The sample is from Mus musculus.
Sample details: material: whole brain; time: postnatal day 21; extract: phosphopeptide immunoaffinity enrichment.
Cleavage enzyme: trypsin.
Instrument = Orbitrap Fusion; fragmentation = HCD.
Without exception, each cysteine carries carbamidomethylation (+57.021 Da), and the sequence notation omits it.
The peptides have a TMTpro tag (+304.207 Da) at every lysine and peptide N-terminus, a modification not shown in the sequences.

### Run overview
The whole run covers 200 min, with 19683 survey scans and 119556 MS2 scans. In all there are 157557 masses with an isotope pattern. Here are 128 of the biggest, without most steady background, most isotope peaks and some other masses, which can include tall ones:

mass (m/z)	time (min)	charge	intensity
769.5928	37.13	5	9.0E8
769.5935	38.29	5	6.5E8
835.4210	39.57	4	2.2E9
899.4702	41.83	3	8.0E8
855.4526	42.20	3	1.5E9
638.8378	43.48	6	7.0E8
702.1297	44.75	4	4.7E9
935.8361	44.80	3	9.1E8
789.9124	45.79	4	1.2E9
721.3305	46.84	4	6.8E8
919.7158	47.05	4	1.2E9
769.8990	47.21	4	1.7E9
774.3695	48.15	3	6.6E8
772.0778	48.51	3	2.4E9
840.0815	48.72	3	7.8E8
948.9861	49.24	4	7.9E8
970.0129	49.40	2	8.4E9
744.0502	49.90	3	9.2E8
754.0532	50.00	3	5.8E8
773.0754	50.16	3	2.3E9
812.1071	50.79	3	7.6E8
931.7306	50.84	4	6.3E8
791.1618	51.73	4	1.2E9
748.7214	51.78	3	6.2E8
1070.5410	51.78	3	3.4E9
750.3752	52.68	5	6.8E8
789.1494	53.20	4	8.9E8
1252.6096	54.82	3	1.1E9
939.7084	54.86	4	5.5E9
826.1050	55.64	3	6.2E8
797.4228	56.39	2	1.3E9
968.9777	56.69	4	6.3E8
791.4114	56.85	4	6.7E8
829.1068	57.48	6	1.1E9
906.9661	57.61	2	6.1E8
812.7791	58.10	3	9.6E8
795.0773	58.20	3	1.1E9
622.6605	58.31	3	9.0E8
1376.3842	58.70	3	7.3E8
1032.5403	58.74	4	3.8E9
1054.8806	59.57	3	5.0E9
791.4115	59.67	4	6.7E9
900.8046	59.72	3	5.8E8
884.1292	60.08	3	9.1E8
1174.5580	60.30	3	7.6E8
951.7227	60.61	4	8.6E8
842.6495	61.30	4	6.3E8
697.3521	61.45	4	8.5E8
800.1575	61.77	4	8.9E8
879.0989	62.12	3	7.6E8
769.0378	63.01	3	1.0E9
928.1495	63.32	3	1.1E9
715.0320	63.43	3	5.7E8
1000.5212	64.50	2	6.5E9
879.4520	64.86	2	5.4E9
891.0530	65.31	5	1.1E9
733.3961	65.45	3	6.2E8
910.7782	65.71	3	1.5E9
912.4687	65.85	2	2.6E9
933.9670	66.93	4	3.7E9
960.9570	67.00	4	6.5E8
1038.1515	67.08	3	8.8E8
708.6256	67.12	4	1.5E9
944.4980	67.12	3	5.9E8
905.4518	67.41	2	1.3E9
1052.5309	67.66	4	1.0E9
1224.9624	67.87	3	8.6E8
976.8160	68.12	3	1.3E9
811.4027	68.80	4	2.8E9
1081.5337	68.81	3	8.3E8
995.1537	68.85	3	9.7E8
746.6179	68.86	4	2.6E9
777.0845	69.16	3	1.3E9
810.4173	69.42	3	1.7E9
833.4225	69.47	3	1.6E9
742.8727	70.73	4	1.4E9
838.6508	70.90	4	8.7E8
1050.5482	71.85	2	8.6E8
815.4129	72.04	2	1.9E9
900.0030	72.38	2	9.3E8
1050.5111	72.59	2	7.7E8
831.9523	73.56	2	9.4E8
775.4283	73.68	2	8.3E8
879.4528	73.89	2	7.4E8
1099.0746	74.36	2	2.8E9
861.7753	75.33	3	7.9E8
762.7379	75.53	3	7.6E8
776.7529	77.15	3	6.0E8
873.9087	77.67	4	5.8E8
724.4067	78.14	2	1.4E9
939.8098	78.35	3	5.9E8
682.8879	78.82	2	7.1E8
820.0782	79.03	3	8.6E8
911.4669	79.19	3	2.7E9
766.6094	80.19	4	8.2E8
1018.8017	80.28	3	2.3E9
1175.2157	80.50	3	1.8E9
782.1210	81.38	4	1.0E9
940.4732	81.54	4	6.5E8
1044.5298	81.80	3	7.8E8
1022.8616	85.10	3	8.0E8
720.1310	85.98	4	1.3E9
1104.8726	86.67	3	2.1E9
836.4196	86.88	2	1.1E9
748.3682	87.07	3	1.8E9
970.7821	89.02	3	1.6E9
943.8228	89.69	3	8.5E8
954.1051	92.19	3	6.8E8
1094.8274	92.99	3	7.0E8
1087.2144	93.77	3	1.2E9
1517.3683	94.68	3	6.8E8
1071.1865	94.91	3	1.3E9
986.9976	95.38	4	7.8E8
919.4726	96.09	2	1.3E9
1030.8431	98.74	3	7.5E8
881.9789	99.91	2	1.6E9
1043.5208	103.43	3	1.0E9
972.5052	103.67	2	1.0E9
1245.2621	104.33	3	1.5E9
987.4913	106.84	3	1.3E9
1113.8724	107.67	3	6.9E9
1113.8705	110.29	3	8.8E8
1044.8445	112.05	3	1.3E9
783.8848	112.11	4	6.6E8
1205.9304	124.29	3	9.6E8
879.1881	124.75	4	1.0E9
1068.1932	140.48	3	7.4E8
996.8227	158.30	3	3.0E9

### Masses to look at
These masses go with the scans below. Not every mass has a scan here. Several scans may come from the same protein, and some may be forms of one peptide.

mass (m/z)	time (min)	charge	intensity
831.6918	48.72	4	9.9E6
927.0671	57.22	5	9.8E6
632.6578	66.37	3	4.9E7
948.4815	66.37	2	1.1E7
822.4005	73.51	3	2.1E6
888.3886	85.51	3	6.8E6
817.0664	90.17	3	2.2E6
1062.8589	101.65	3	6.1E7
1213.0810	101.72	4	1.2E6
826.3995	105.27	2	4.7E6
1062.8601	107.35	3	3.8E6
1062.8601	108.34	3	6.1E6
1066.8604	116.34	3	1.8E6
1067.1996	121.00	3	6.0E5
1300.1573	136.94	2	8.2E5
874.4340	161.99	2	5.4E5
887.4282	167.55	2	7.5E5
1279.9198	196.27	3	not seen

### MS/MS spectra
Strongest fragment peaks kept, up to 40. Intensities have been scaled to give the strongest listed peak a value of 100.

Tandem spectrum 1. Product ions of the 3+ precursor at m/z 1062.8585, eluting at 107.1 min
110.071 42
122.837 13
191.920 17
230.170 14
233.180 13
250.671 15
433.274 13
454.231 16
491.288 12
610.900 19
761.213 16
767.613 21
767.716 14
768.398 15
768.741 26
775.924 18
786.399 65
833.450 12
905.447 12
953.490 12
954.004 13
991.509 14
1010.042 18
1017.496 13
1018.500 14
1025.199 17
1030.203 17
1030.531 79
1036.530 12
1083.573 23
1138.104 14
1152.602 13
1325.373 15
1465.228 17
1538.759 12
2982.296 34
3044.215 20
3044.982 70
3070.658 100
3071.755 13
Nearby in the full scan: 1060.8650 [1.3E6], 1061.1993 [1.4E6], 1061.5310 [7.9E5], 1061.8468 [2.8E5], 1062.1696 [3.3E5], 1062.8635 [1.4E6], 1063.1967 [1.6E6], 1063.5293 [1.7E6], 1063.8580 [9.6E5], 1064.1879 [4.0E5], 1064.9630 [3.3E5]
Identified fragments:
786.399 → y8+
1538.759 → y14+
433.274 → b1+
833.450 → b6+
768.398 → y8-H2O+
905.447 → y9-H2O+
1017.496 → b8-H2O+
775.924 → b10-H3PO4++
953.490 → b13-H3PO4++
1010.042 → b14-H3PO4++
1083.573 → b15-H3PO4++
1030.203 → precursor-H3PO4+++
454.231 → internal PLGAD
110.071 → H immonium
1018.500 → b8-H2O+ 13C
Candidates, best first:
* QGGASQSDKT(ph)PEELFHPLGADSQV (prob. 0.55)
* QGGASQS(ph)DKTPEELFHPLGADSQV (prob. 0.30)
Positional isomers that this scan does not fully resolve.

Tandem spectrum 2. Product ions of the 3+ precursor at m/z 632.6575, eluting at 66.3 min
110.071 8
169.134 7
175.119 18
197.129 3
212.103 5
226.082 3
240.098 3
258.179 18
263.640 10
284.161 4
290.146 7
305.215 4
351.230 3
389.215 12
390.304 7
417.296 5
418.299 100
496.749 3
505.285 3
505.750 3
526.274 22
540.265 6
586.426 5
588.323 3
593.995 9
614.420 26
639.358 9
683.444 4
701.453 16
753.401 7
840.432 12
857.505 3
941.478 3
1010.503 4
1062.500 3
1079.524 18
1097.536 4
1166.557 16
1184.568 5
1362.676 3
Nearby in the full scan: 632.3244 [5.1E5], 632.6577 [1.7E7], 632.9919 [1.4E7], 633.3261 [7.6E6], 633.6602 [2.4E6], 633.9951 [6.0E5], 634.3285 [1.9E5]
Identified fragments:
175.119 → y1+
290.146 → y2+
389.215 → y3+
526.274 → y4+
263.640 → y4++
639.358 → y5+
753.401 → y6+
840.432 → y7+
941.478 → y8+
418.299 → b1+
614.420 → b3+
701.453 → b4+
1010.503 → y9-H3PO4+
505.750 → y9-H3PO4++
1097.536 → y10-H3PO4+
1184.568 → y11-H3PO4+
683.444 → b4-H2O+
857.505 → b6-H3PO4+
390.304 → a1+
586.426 → a3+
169.134 → internal PV-CO
197.129 → internal PV
284.161 → internal PVS
110.071 → H immonium
305.215 → cleaved tag
Candidates, best first:
* LPVSSS(ph)TSNLHVDR (prob. 0.90)
* LPVSS(ph)STSNLHVDR (prob. 0.05)
Positional isomers that this scan does not fully resolve.

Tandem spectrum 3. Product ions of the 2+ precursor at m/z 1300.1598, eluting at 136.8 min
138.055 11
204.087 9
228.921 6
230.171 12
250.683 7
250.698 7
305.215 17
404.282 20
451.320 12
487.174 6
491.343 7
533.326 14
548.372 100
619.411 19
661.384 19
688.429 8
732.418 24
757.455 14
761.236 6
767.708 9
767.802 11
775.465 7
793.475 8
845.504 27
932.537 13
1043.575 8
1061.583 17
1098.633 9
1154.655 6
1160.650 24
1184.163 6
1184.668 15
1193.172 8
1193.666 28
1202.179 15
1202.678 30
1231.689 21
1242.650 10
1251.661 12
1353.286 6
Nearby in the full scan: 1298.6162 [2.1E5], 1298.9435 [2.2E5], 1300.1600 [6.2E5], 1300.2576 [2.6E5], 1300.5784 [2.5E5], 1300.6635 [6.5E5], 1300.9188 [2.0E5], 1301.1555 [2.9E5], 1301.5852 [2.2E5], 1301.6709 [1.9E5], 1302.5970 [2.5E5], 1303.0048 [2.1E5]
Identified fragments:
451.320 → y1+
548.372 → y2+
619.411 → y3+
404.282 → b1+
533.326 → b2+
661.384 → b3+
732.418 → b4+
845.504 → b5+
932.537 → b6+
1061.583 → b7+
1160.650 → b8+
1231.689 → b9+
688.429 → y4-H3PO4+
775.465 → y5-H3PO4+
1043.575 → b7-H2O+
305.215 → cleaved tag
Candidates, best first:
* VEQALSEVASS(ph)LQSS(ph)APK (prob. 0.50)
* VEQALSEVAS(ph)SLQSS(ph)APK (prob. 0.25)
* VEQALSEVAS(ph)S(ph)LQSSAPK (prob. 0.10)
* VEQALSEVASS(ph)LQS(ph)SAPK (prob. 0.05)
Positional isomers that this scan does not fully resolve.

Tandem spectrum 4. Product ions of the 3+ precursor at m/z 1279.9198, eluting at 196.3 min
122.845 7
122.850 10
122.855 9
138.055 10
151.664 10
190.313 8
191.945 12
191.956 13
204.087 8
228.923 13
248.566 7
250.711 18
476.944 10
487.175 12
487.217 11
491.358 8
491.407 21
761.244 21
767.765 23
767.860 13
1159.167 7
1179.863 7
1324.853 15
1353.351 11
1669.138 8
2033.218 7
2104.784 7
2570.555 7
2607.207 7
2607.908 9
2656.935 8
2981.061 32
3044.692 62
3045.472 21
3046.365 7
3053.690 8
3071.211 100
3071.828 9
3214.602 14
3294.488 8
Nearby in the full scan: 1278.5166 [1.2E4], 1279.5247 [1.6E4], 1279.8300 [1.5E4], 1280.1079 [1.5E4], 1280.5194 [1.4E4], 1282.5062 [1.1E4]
Identified fragments: -
Candidates, best first: not identified

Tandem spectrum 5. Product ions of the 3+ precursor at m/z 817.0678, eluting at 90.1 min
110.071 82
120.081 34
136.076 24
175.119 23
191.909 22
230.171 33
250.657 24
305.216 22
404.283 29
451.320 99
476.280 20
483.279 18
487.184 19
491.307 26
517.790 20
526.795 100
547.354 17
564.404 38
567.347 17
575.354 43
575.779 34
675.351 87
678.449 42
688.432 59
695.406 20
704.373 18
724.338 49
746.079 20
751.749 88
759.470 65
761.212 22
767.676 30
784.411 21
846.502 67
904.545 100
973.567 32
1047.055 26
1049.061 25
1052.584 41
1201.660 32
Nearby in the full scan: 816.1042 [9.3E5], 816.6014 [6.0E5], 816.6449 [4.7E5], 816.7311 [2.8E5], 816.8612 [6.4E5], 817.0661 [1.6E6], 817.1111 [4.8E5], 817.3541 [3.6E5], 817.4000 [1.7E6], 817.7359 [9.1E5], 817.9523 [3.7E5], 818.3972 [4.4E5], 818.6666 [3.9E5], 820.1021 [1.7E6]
Identified fragments:
451.320 → y1+
564.404 → y2+
678.449 → y3+
904.545 → y5+
476.280 → b2+
575.354 → b3+
688.432 → b4+
759.470 → b5+
846.502 → b6+
575.779 → b8++
973.567 → y6-H3PO4+
1201.660 → y8-H3PO4+
483.279 → b7-H2O++
1052.584 → b8-H3PO4+
526.795 → b8-H3PO4++
724.338 → b11-H3PO4++
547.354 → a3+
784.411 → precursor-H3PO4+++
110.071 → H immonium
305.216 → cleaved tag
Candidates, best first:
* GNVLASHS(ph)PMS(ph)PENIK (prob. 0.90)
* GNVLAS(ph)HSPMS(ph)PENIK (prob. 0.05)
Positional isomers that this scan does not fully resolve.

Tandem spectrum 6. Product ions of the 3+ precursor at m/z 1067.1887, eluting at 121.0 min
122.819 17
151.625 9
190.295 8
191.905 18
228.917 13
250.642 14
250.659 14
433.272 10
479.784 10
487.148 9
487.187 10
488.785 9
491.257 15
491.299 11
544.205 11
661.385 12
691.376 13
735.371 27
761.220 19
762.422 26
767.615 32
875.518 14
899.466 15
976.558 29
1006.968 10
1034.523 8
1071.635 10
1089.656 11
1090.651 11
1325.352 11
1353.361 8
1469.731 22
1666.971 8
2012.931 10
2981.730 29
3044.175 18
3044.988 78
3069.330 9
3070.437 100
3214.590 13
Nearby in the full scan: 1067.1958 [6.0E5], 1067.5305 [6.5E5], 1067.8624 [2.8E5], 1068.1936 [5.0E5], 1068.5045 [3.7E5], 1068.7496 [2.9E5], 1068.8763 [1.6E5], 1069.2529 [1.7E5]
Identified fragments:
691.376 → y7+
762.422 → y8+
899.466 → y9+
1469.731 → y15+
735.371 → y15++
433.272 → b1+
661.385 → b3+
491.257 → y10-NH3++
2012.931 → y20-H2O+
1006.968 → y20-H2O++
1071.635 → b7-H3PO4+
1034.523 → precursor-H3PO4+++
Candidates, best first:
* QLN(deam)T(ph)ITLPDFSDPETGSVHATSVAASR (prob. 0.85)

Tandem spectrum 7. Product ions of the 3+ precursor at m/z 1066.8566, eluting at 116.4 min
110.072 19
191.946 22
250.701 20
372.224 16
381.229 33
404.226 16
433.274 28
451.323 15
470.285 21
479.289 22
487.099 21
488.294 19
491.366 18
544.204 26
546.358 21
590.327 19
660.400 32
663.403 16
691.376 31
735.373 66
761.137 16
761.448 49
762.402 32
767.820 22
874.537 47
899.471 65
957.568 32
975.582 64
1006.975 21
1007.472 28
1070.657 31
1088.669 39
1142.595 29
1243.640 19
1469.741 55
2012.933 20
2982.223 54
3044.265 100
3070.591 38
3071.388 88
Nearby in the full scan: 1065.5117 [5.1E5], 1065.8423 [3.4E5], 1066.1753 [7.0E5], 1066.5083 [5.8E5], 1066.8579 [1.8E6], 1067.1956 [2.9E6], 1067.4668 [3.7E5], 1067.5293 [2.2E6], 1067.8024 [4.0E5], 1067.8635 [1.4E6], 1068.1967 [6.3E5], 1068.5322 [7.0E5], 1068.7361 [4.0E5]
Compared with scan 6, the neutral mass is about 1.00 Da lighter. Recurring here: that scan's b1+, y7+, y9+, y15+ and y15++. Shifted by that mass: that scan's b3+ to 660.400.
Identified fragments:
404.226 → y4+
590.327 → y6+
691.376 → y7+
899.471 → y9+
1142.595 → y12+
1243.640 → y13+
1469.741 → y15+
735.373 → y15++
433.274 → b1+
546.358 → b2+
660.400 → b3+
761.448 → b4+
874.537 → b5+
975.582 → b6+
1088.669 → b7+
2012.933 → y20-H3PO4+
1006.975 → y20-H3PO4++
957.568 → b6-H2O+
1070.657 → b7-H2O+
110.072 → H immonium
1007.472 → y20-H3PO4++ 13C
Candidates, best first:
* QLNTITLPDFS(ph)DPETGSVHATSVAASR (prob. 0.99)

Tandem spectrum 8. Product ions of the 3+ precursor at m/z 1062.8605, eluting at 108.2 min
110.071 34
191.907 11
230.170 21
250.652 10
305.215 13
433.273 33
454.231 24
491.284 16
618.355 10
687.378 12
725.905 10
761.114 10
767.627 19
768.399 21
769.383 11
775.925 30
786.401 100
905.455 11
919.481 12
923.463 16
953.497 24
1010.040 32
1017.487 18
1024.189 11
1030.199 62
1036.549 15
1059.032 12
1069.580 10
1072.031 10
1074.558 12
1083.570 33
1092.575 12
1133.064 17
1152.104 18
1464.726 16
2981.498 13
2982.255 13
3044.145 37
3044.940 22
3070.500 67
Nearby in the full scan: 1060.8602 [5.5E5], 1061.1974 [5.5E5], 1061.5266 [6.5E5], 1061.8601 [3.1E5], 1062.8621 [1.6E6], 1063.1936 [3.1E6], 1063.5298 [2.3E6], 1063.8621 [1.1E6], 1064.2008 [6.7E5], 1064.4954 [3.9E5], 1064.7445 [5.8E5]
Identified fragments:
786.401 → y8+
923.463 → y9+
1036.549 → y16++
433.273 → b1+
618.355 → b4+
1059.032 → b14++
768.399 → y8-H2O+
769.383 → y8-NH3+
905.455 → y9-H2O+
687.378 → b5-H3PO4+
1017.487 → b8-H3PO4+
775.925 → b10-H3PO4++
953.497 → b13-H3PO4++
1010.040 → b14-H3PO4++
1083.570 → b15-H3PO4++
1152.104 → b16-H3PO4++
1030.199 → precursor-H3PO4+++
454.231 → internal PLGAD
110.071 → H immonium
305.215 → cleaved tag
Candidates, best first:
* QGGAS(ph)QSDKTPEELFHPLGADSQV (prob. 0.75)
* QGGASQS(ph)DKTPEELFHPLGADSQV (prob. 0.10)
Positional isomers that this scan does not fully resolve.

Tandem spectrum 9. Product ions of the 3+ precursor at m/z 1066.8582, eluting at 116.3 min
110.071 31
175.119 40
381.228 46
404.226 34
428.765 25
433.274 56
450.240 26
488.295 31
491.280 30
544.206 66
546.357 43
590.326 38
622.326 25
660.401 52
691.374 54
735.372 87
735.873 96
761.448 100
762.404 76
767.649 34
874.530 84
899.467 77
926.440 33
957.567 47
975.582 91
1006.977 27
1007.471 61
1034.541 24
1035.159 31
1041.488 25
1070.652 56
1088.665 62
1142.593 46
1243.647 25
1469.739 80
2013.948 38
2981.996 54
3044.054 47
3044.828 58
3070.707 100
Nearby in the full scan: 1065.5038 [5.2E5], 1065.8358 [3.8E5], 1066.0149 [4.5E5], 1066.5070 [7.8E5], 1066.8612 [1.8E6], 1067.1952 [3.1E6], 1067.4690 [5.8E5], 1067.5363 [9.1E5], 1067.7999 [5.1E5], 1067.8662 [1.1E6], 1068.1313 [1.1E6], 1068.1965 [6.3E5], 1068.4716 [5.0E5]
Same precursor as scan 7 and at about the same time. Recurring here: that scan's y4+, y6+, y7+, y9+, y12+, y13+, y15+ and y15++.
Identified fragments:
175.119 → y1+
404.226 → y4+
590.326 → y6+
691.374 → y7+
762.404 → y8+
899.467 → y9+
450.240 → y9++
1142.593 → y12+
1243.647 → y13+
622.326 → y13++
1469.739 → y15+
735.372 → y15++
433.274 → b1+
546.357 → b2+
660.401 → b3+
761.448 → b4+
874.530 → b5+
975.582 → b6+
1088.665 → b7+
1006.977 → y20-H3PO4++
957.567 → b6-H2O+
1070.652 → b7-H2O+
110.071 → H immonium
735.873 → y15++ 13C
1007.471 → y20-H3PO4++ 13C
Candidates, best first:
* QLNTITLPDFS(ph)DPETGSVHATSVAASR (prob. 0.99)

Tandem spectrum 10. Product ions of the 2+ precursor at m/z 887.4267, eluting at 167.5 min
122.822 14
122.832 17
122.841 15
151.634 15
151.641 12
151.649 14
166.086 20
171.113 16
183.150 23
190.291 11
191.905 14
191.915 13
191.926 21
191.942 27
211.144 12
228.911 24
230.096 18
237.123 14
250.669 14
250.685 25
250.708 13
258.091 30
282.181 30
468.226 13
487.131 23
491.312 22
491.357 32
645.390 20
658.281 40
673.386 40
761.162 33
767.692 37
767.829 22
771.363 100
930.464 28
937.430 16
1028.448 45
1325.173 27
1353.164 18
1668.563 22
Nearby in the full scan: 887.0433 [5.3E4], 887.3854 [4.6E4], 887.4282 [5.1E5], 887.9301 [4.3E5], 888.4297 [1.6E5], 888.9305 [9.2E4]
Identified fragments:
166.086 → y1+
237.123 → y2+
658.281 → b3+
771.363 → b4+
1028.448 → b6+
673.386 → b4-H3PO4+
930.464 → b6-H3PO4+
282.181 → internal PLA
468.226 → internal IPCP
Candidates, best first:
* S(ph)GEIPCPLAVEAF (prob. 0.75)

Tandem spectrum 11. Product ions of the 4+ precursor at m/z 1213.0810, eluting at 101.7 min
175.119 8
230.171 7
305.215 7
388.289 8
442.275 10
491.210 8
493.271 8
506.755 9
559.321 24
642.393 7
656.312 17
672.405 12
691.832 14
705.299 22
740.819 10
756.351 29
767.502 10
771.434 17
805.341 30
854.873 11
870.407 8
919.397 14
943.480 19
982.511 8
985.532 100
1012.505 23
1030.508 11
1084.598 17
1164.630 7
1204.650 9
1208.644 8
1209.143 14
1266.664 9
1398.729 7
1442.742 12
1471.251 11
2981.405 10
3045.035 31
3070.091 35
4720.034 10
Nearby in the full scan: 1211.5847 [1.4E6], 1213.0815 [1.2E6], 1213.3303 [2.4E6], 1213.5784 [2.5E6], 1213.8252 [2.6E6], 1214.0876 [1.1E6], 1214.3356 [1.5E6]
Identified fragments:
175.119 → y1+
559.321 → y5+
672.405 → y6+
985.532 → y9+
493.271 → y9++
1084.598 → y10+
1398.729 → y13+
1208.644 → y19++
1442.742 → y24++
1471.251 → y25++
442.275 → b1+
642.393 → b3+
771.434 → b4+
943.480 → b6+
705.299 → b10++
740.819 → b11++
805.341 → b12++
854.873 → b13++
919.397 → b14++
1266.664 → y12-H2O+
1012.505 → b7-H3PO4+
506.755 → b7-H3PO4++
656.312 → b10-H3PO4++
691.832 → b11-H3PO4++
756.351 → b12-H3PO4++
870.407 → b14-H3PO4++
305.215 → cleaved tag
1209.143 → y19++ 13C
Candidates, best first:
* HSLEGDS(ph)PSDAEVEAGPAGQDKPEVMENAEVPSELPSSLR (prob. 0.80)
* HSLEGDSPS(ph)DAEVEAGPAGQDKPEVMENAEVPSELPSSLR (prob. 0.10)
Positional isomers that this scan does not fully resolve.

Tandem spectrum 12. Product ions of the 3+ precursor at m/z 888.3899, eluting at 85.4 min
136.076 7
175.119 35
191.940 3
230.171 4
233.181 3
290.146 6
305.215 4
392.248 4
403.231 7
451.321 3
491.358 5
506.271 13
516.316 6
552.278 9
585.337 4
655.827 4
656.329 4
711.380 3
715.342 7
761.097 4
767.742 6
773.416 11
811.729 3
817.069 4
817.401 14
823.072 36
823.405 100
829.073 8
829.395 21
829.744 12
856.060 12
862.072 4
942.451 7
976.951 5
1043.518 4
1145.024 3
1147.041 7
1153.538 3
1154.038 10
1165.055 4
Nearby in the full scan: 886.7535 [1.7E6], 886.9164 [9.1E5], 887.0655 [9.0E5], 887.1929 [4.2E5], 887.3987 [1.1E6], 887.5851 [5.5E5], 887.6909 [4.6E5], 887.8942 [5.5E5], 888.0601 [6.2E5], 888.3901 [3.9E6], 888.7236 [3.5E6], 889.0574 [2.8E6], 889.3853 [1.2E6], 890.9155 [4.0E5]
Identified fragments:
175.119 → y1+
290.146 → y2+
403.231 → y3+
516.316 → y4+
392.248 → b1+
552.278 → b2+
715.342 → b3+
1043.518 → b6+
585.337 → y5-H3PO4+
136.076 → Y immonium
305.215 → cleaved tag
Candidates, best first:
* SCYNLTNPSDSGRGS(ph)S(ph)LLDR (prob. 0.35)
* SCYNLTNPSDS(ph)GRGSS(ph)LLDR (prob. 0.30)
* SCYNLTNPS(ph)DSGRGSS(ph)LLDR (prob. 0.25)
Positional isomers that this scan does not fully resolve.

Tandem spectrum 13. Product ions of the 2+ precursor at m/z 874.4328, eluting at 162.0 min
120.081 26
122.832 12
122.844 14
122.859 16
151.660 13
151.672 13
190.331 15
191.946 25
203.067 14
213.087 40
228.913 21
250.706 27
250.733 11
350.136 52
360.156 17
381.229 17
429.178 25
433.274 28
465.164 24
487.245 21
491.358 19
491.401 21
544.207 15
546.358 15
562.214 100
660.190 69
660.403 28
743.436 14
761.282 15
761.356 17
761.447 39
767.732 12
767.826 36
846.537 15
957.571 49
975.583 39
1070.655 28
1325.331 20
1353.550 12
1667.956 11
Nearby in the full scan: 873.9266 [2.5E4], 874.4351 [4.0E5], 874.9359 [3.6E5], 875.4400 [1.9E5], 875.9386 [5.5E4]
Compared with scan 7, the neutral mass is about 1450.70 Da lighter. The peaks in common include scan 7's b1+, b2+, b3+, b4+ and b6+.
Identified fragments:
660.190 → y5+
433.274 → b1+
546.358 → b2+
660.403 → b3+
761.447 → b4+
975.583 → b6+
203.067 → y2-H3PO4+
350.136 → y3-H3PO4+
465.164 → y4-H3PO4+
562.214 → y5-H3PO4+
743.436 → b4-H2O+
957.571 → b6-H2O+
1070.655 → b7-H2O+
213.087 → internal PD
360.156 → internal PDF
120.081 → F immonium
Candidates, best first:
* QLNTITLPDFS(ph)D (prob. 0.99)

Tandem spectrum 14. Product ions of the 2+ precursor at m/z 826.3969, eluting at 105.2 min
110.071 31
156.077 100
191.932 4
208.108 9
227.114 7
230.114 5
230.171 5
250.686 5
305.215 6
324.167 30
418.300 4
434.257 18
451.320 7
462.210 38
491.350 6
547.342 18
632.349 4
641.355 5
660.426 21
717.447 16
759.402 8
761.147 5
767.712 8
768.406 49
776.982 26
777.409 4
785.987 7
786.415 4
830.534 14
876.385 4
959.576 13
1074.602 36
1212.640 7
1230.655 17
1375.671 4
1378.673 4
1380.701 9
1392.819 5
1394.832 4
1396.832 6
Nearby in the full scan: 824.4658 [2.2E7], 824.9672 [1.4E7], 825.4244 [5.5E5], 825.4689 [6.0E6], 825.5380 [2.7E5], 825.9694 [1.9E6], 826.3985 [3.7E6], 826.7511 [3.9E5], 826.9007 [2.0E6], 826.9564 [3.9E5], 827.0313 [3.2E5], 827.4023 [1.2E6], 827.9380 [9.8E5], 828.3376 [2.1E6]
Identified fragments:
156.077 → y1+
227.114 → y2+
324.167 → y3+
434.257 → b1+
547.342 → b2+
660.426 → b3+
717.447 → b4+
830.534 → b5+
959.576 → b6+
1074.602 → b7+
1230.655 → b9-H3PO4+
777.409 → precursor-H3PO4++
110.071 → H immonium
305.215 → cleaved tag
Candidates, best first:
* ELLGLEDSS(ph)PAH (prob. 0.90)
* ELLGLEDS(ph)SPAH (prob. 0.05)
Positional isomers that this scan does not fully resolve.

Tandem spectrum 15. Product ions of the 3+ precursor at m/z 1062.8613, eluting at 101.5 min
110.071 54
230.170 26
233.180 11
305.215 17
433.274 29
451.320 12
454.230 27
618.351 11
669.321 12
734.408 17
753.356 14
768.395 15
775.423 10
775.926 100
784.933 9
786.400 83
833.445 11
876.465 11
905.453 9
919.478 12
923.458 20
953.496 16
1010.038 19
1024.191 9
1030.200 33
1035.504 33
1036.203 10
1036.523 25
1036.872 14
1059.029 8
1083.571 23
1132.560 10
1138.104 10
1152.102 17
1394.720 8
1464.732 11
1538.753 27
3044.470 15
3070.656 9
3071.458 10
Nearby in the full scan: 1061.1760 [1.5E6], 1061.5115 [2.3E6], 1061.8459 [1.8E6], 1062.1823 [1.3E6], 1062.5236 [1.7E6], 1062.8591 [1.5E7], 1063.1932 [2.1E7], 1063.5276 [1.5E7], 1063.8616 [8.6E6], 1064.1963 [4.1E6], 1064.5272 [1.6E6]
Identified fragments:
786.400 → y8+
923.458 → y9+
1538.753 → y14+
433.274 → b1+
618.351 → b4+
833.445 → b6+
1035.504 → b8+
734.408 → b9++
1059.029 → b14++
1132.560 → b15++
768.395 → y8-H2O+
905.453 → y9-H2O+
775.926 → b10-H3PO4++
953.496 → b13-H3PO4++
1010.038 → b14-H3PO4++
1083.571 → b15-H3PO4++
1152.102 → b16-H3PO4++
1030.200 → precursor-H3PO4+++
454.230 → internal PLGAD
753.356 → internal PEELFH
110.071 → H immonium
305.215 → cleaved tag
Candidates, best first:
* QGGASQSDKT(ph)PEELFHPLGADSQV (prob. 0.90)

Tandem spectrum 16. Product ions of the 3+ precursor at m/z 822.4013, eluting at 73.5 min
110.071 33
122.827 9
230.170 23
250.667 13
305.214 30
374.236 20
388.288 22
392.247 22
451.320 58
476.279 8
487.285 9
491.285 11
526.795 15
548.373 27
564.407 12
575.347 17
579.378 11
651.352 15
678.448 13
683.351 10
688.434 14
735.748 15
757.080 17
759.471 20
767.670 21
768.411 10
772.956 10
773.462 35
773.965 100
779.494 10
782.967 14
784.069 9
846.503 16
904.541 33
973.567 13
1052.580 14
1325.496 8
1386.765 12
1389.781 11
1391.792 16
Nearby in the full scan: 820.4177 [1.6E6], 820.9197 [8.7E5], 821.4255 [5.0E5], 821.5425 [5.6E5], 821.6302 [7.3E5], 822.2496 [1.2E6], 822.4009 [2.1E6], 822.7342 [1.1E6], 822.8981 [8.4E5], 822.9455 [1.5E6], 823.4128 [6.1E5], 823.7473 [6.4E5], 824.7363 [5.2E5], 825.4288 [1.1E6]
Relative to scan 5, the neutral mass is about 16.00 Da heavier. Shared peaks include scan 5's b3+, b4+, b5+, b6+, y1+, y2+, y3+ and y5+.
Identified fragments:
451.320 → y1+
564.407 → y2+
678.448 → y3+
904.541 → y5+
476.279 → b2+
575.347 → b3+
688.434 → b4+
759.471 → b5+
846.503 → b6+
973.567 → y6-H3PO4+
487.285 → y6-H3PO4++
1052.580 → b8-H3PO4+
526.795 → b8-H3PO4++
110.071 → H immonium
305.214 → cleaved tag
Candidates, best first:
* GNVLASHS(ph)PM(ox)S(ph)PENIK (prob. 0.98)

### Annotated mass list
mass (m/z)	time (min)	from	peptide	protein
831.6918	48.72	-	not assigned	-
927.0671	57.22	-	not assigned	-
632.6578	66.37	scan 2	LPVSSS(ph)TSNLHVDR (site uncertain)	Ttc7b
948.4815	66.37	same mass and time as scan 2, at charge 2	LPVSSS(ph)TSNLHVDR (site uncertain)	Ttc7b
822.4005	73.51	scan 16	GNVLASHS(ph)PM(ox)S(ph)PENIK	Dock3
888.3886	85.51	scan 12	SCYNLTNPSDSGRGS(ph)S(ph)LLDR (site uncertain)	Ttc7b
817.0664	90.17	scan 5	GNVLASHS(ph)PMS(ph)PENIK (site uncertain)	Dock3
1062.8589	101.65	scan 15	QGGASQSDKT(ph)PEELFHPLGADSQV	Slc2a1
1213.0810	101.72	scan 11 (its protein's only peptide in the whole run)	HSLEGDS(ph)PSDAEVEAGPAGQDKPEVMENAEVPSELPSSLR (site uncertain)	Traf3ip1 (rests on one peptide)
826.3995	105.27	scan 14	ELLGLEDSS(ph)PAH (site uncertain)	Pgbd5
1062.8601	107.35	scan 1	QGGASQSDKT(ph)PEELFHPLGADSQV (site uncertain)	Slc2a1
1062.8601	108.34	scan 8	QGGAS(ph)QSDKTPEELFHPLGADSQV (site uncertain)	Slc2a1
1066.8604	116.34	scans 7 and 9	QLNTITLPDFS(ph)DPETGSVHATSVAASR	Ttc7b
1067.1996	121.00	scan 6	QLN(deam)T(ph)ITLPDFSDPETGSVHATSVAASR	Ttc7b
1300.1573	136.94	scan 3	VEQALSEVASS(ph)LQSS(ph)APK (site uncertain)	Ttc7b
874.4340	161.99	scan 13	QLNTITLPDFS(ph)D	Ttc7b
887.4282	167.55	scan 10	S(ph)GEIPCPLAVEAF (uncertain)	Pgbd5, if the peptide is right
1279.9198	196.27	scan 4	not assigned	-

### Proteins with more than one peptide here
- Scans 2, 3, 6, 7, 9, 12 and 13: 5 peptides of Tetratricopeptide repeat protein 7B (Ttc7b, E9Q6P5). These scans cover residues 155-168, 615-634 and 641-685 of its 843 residues.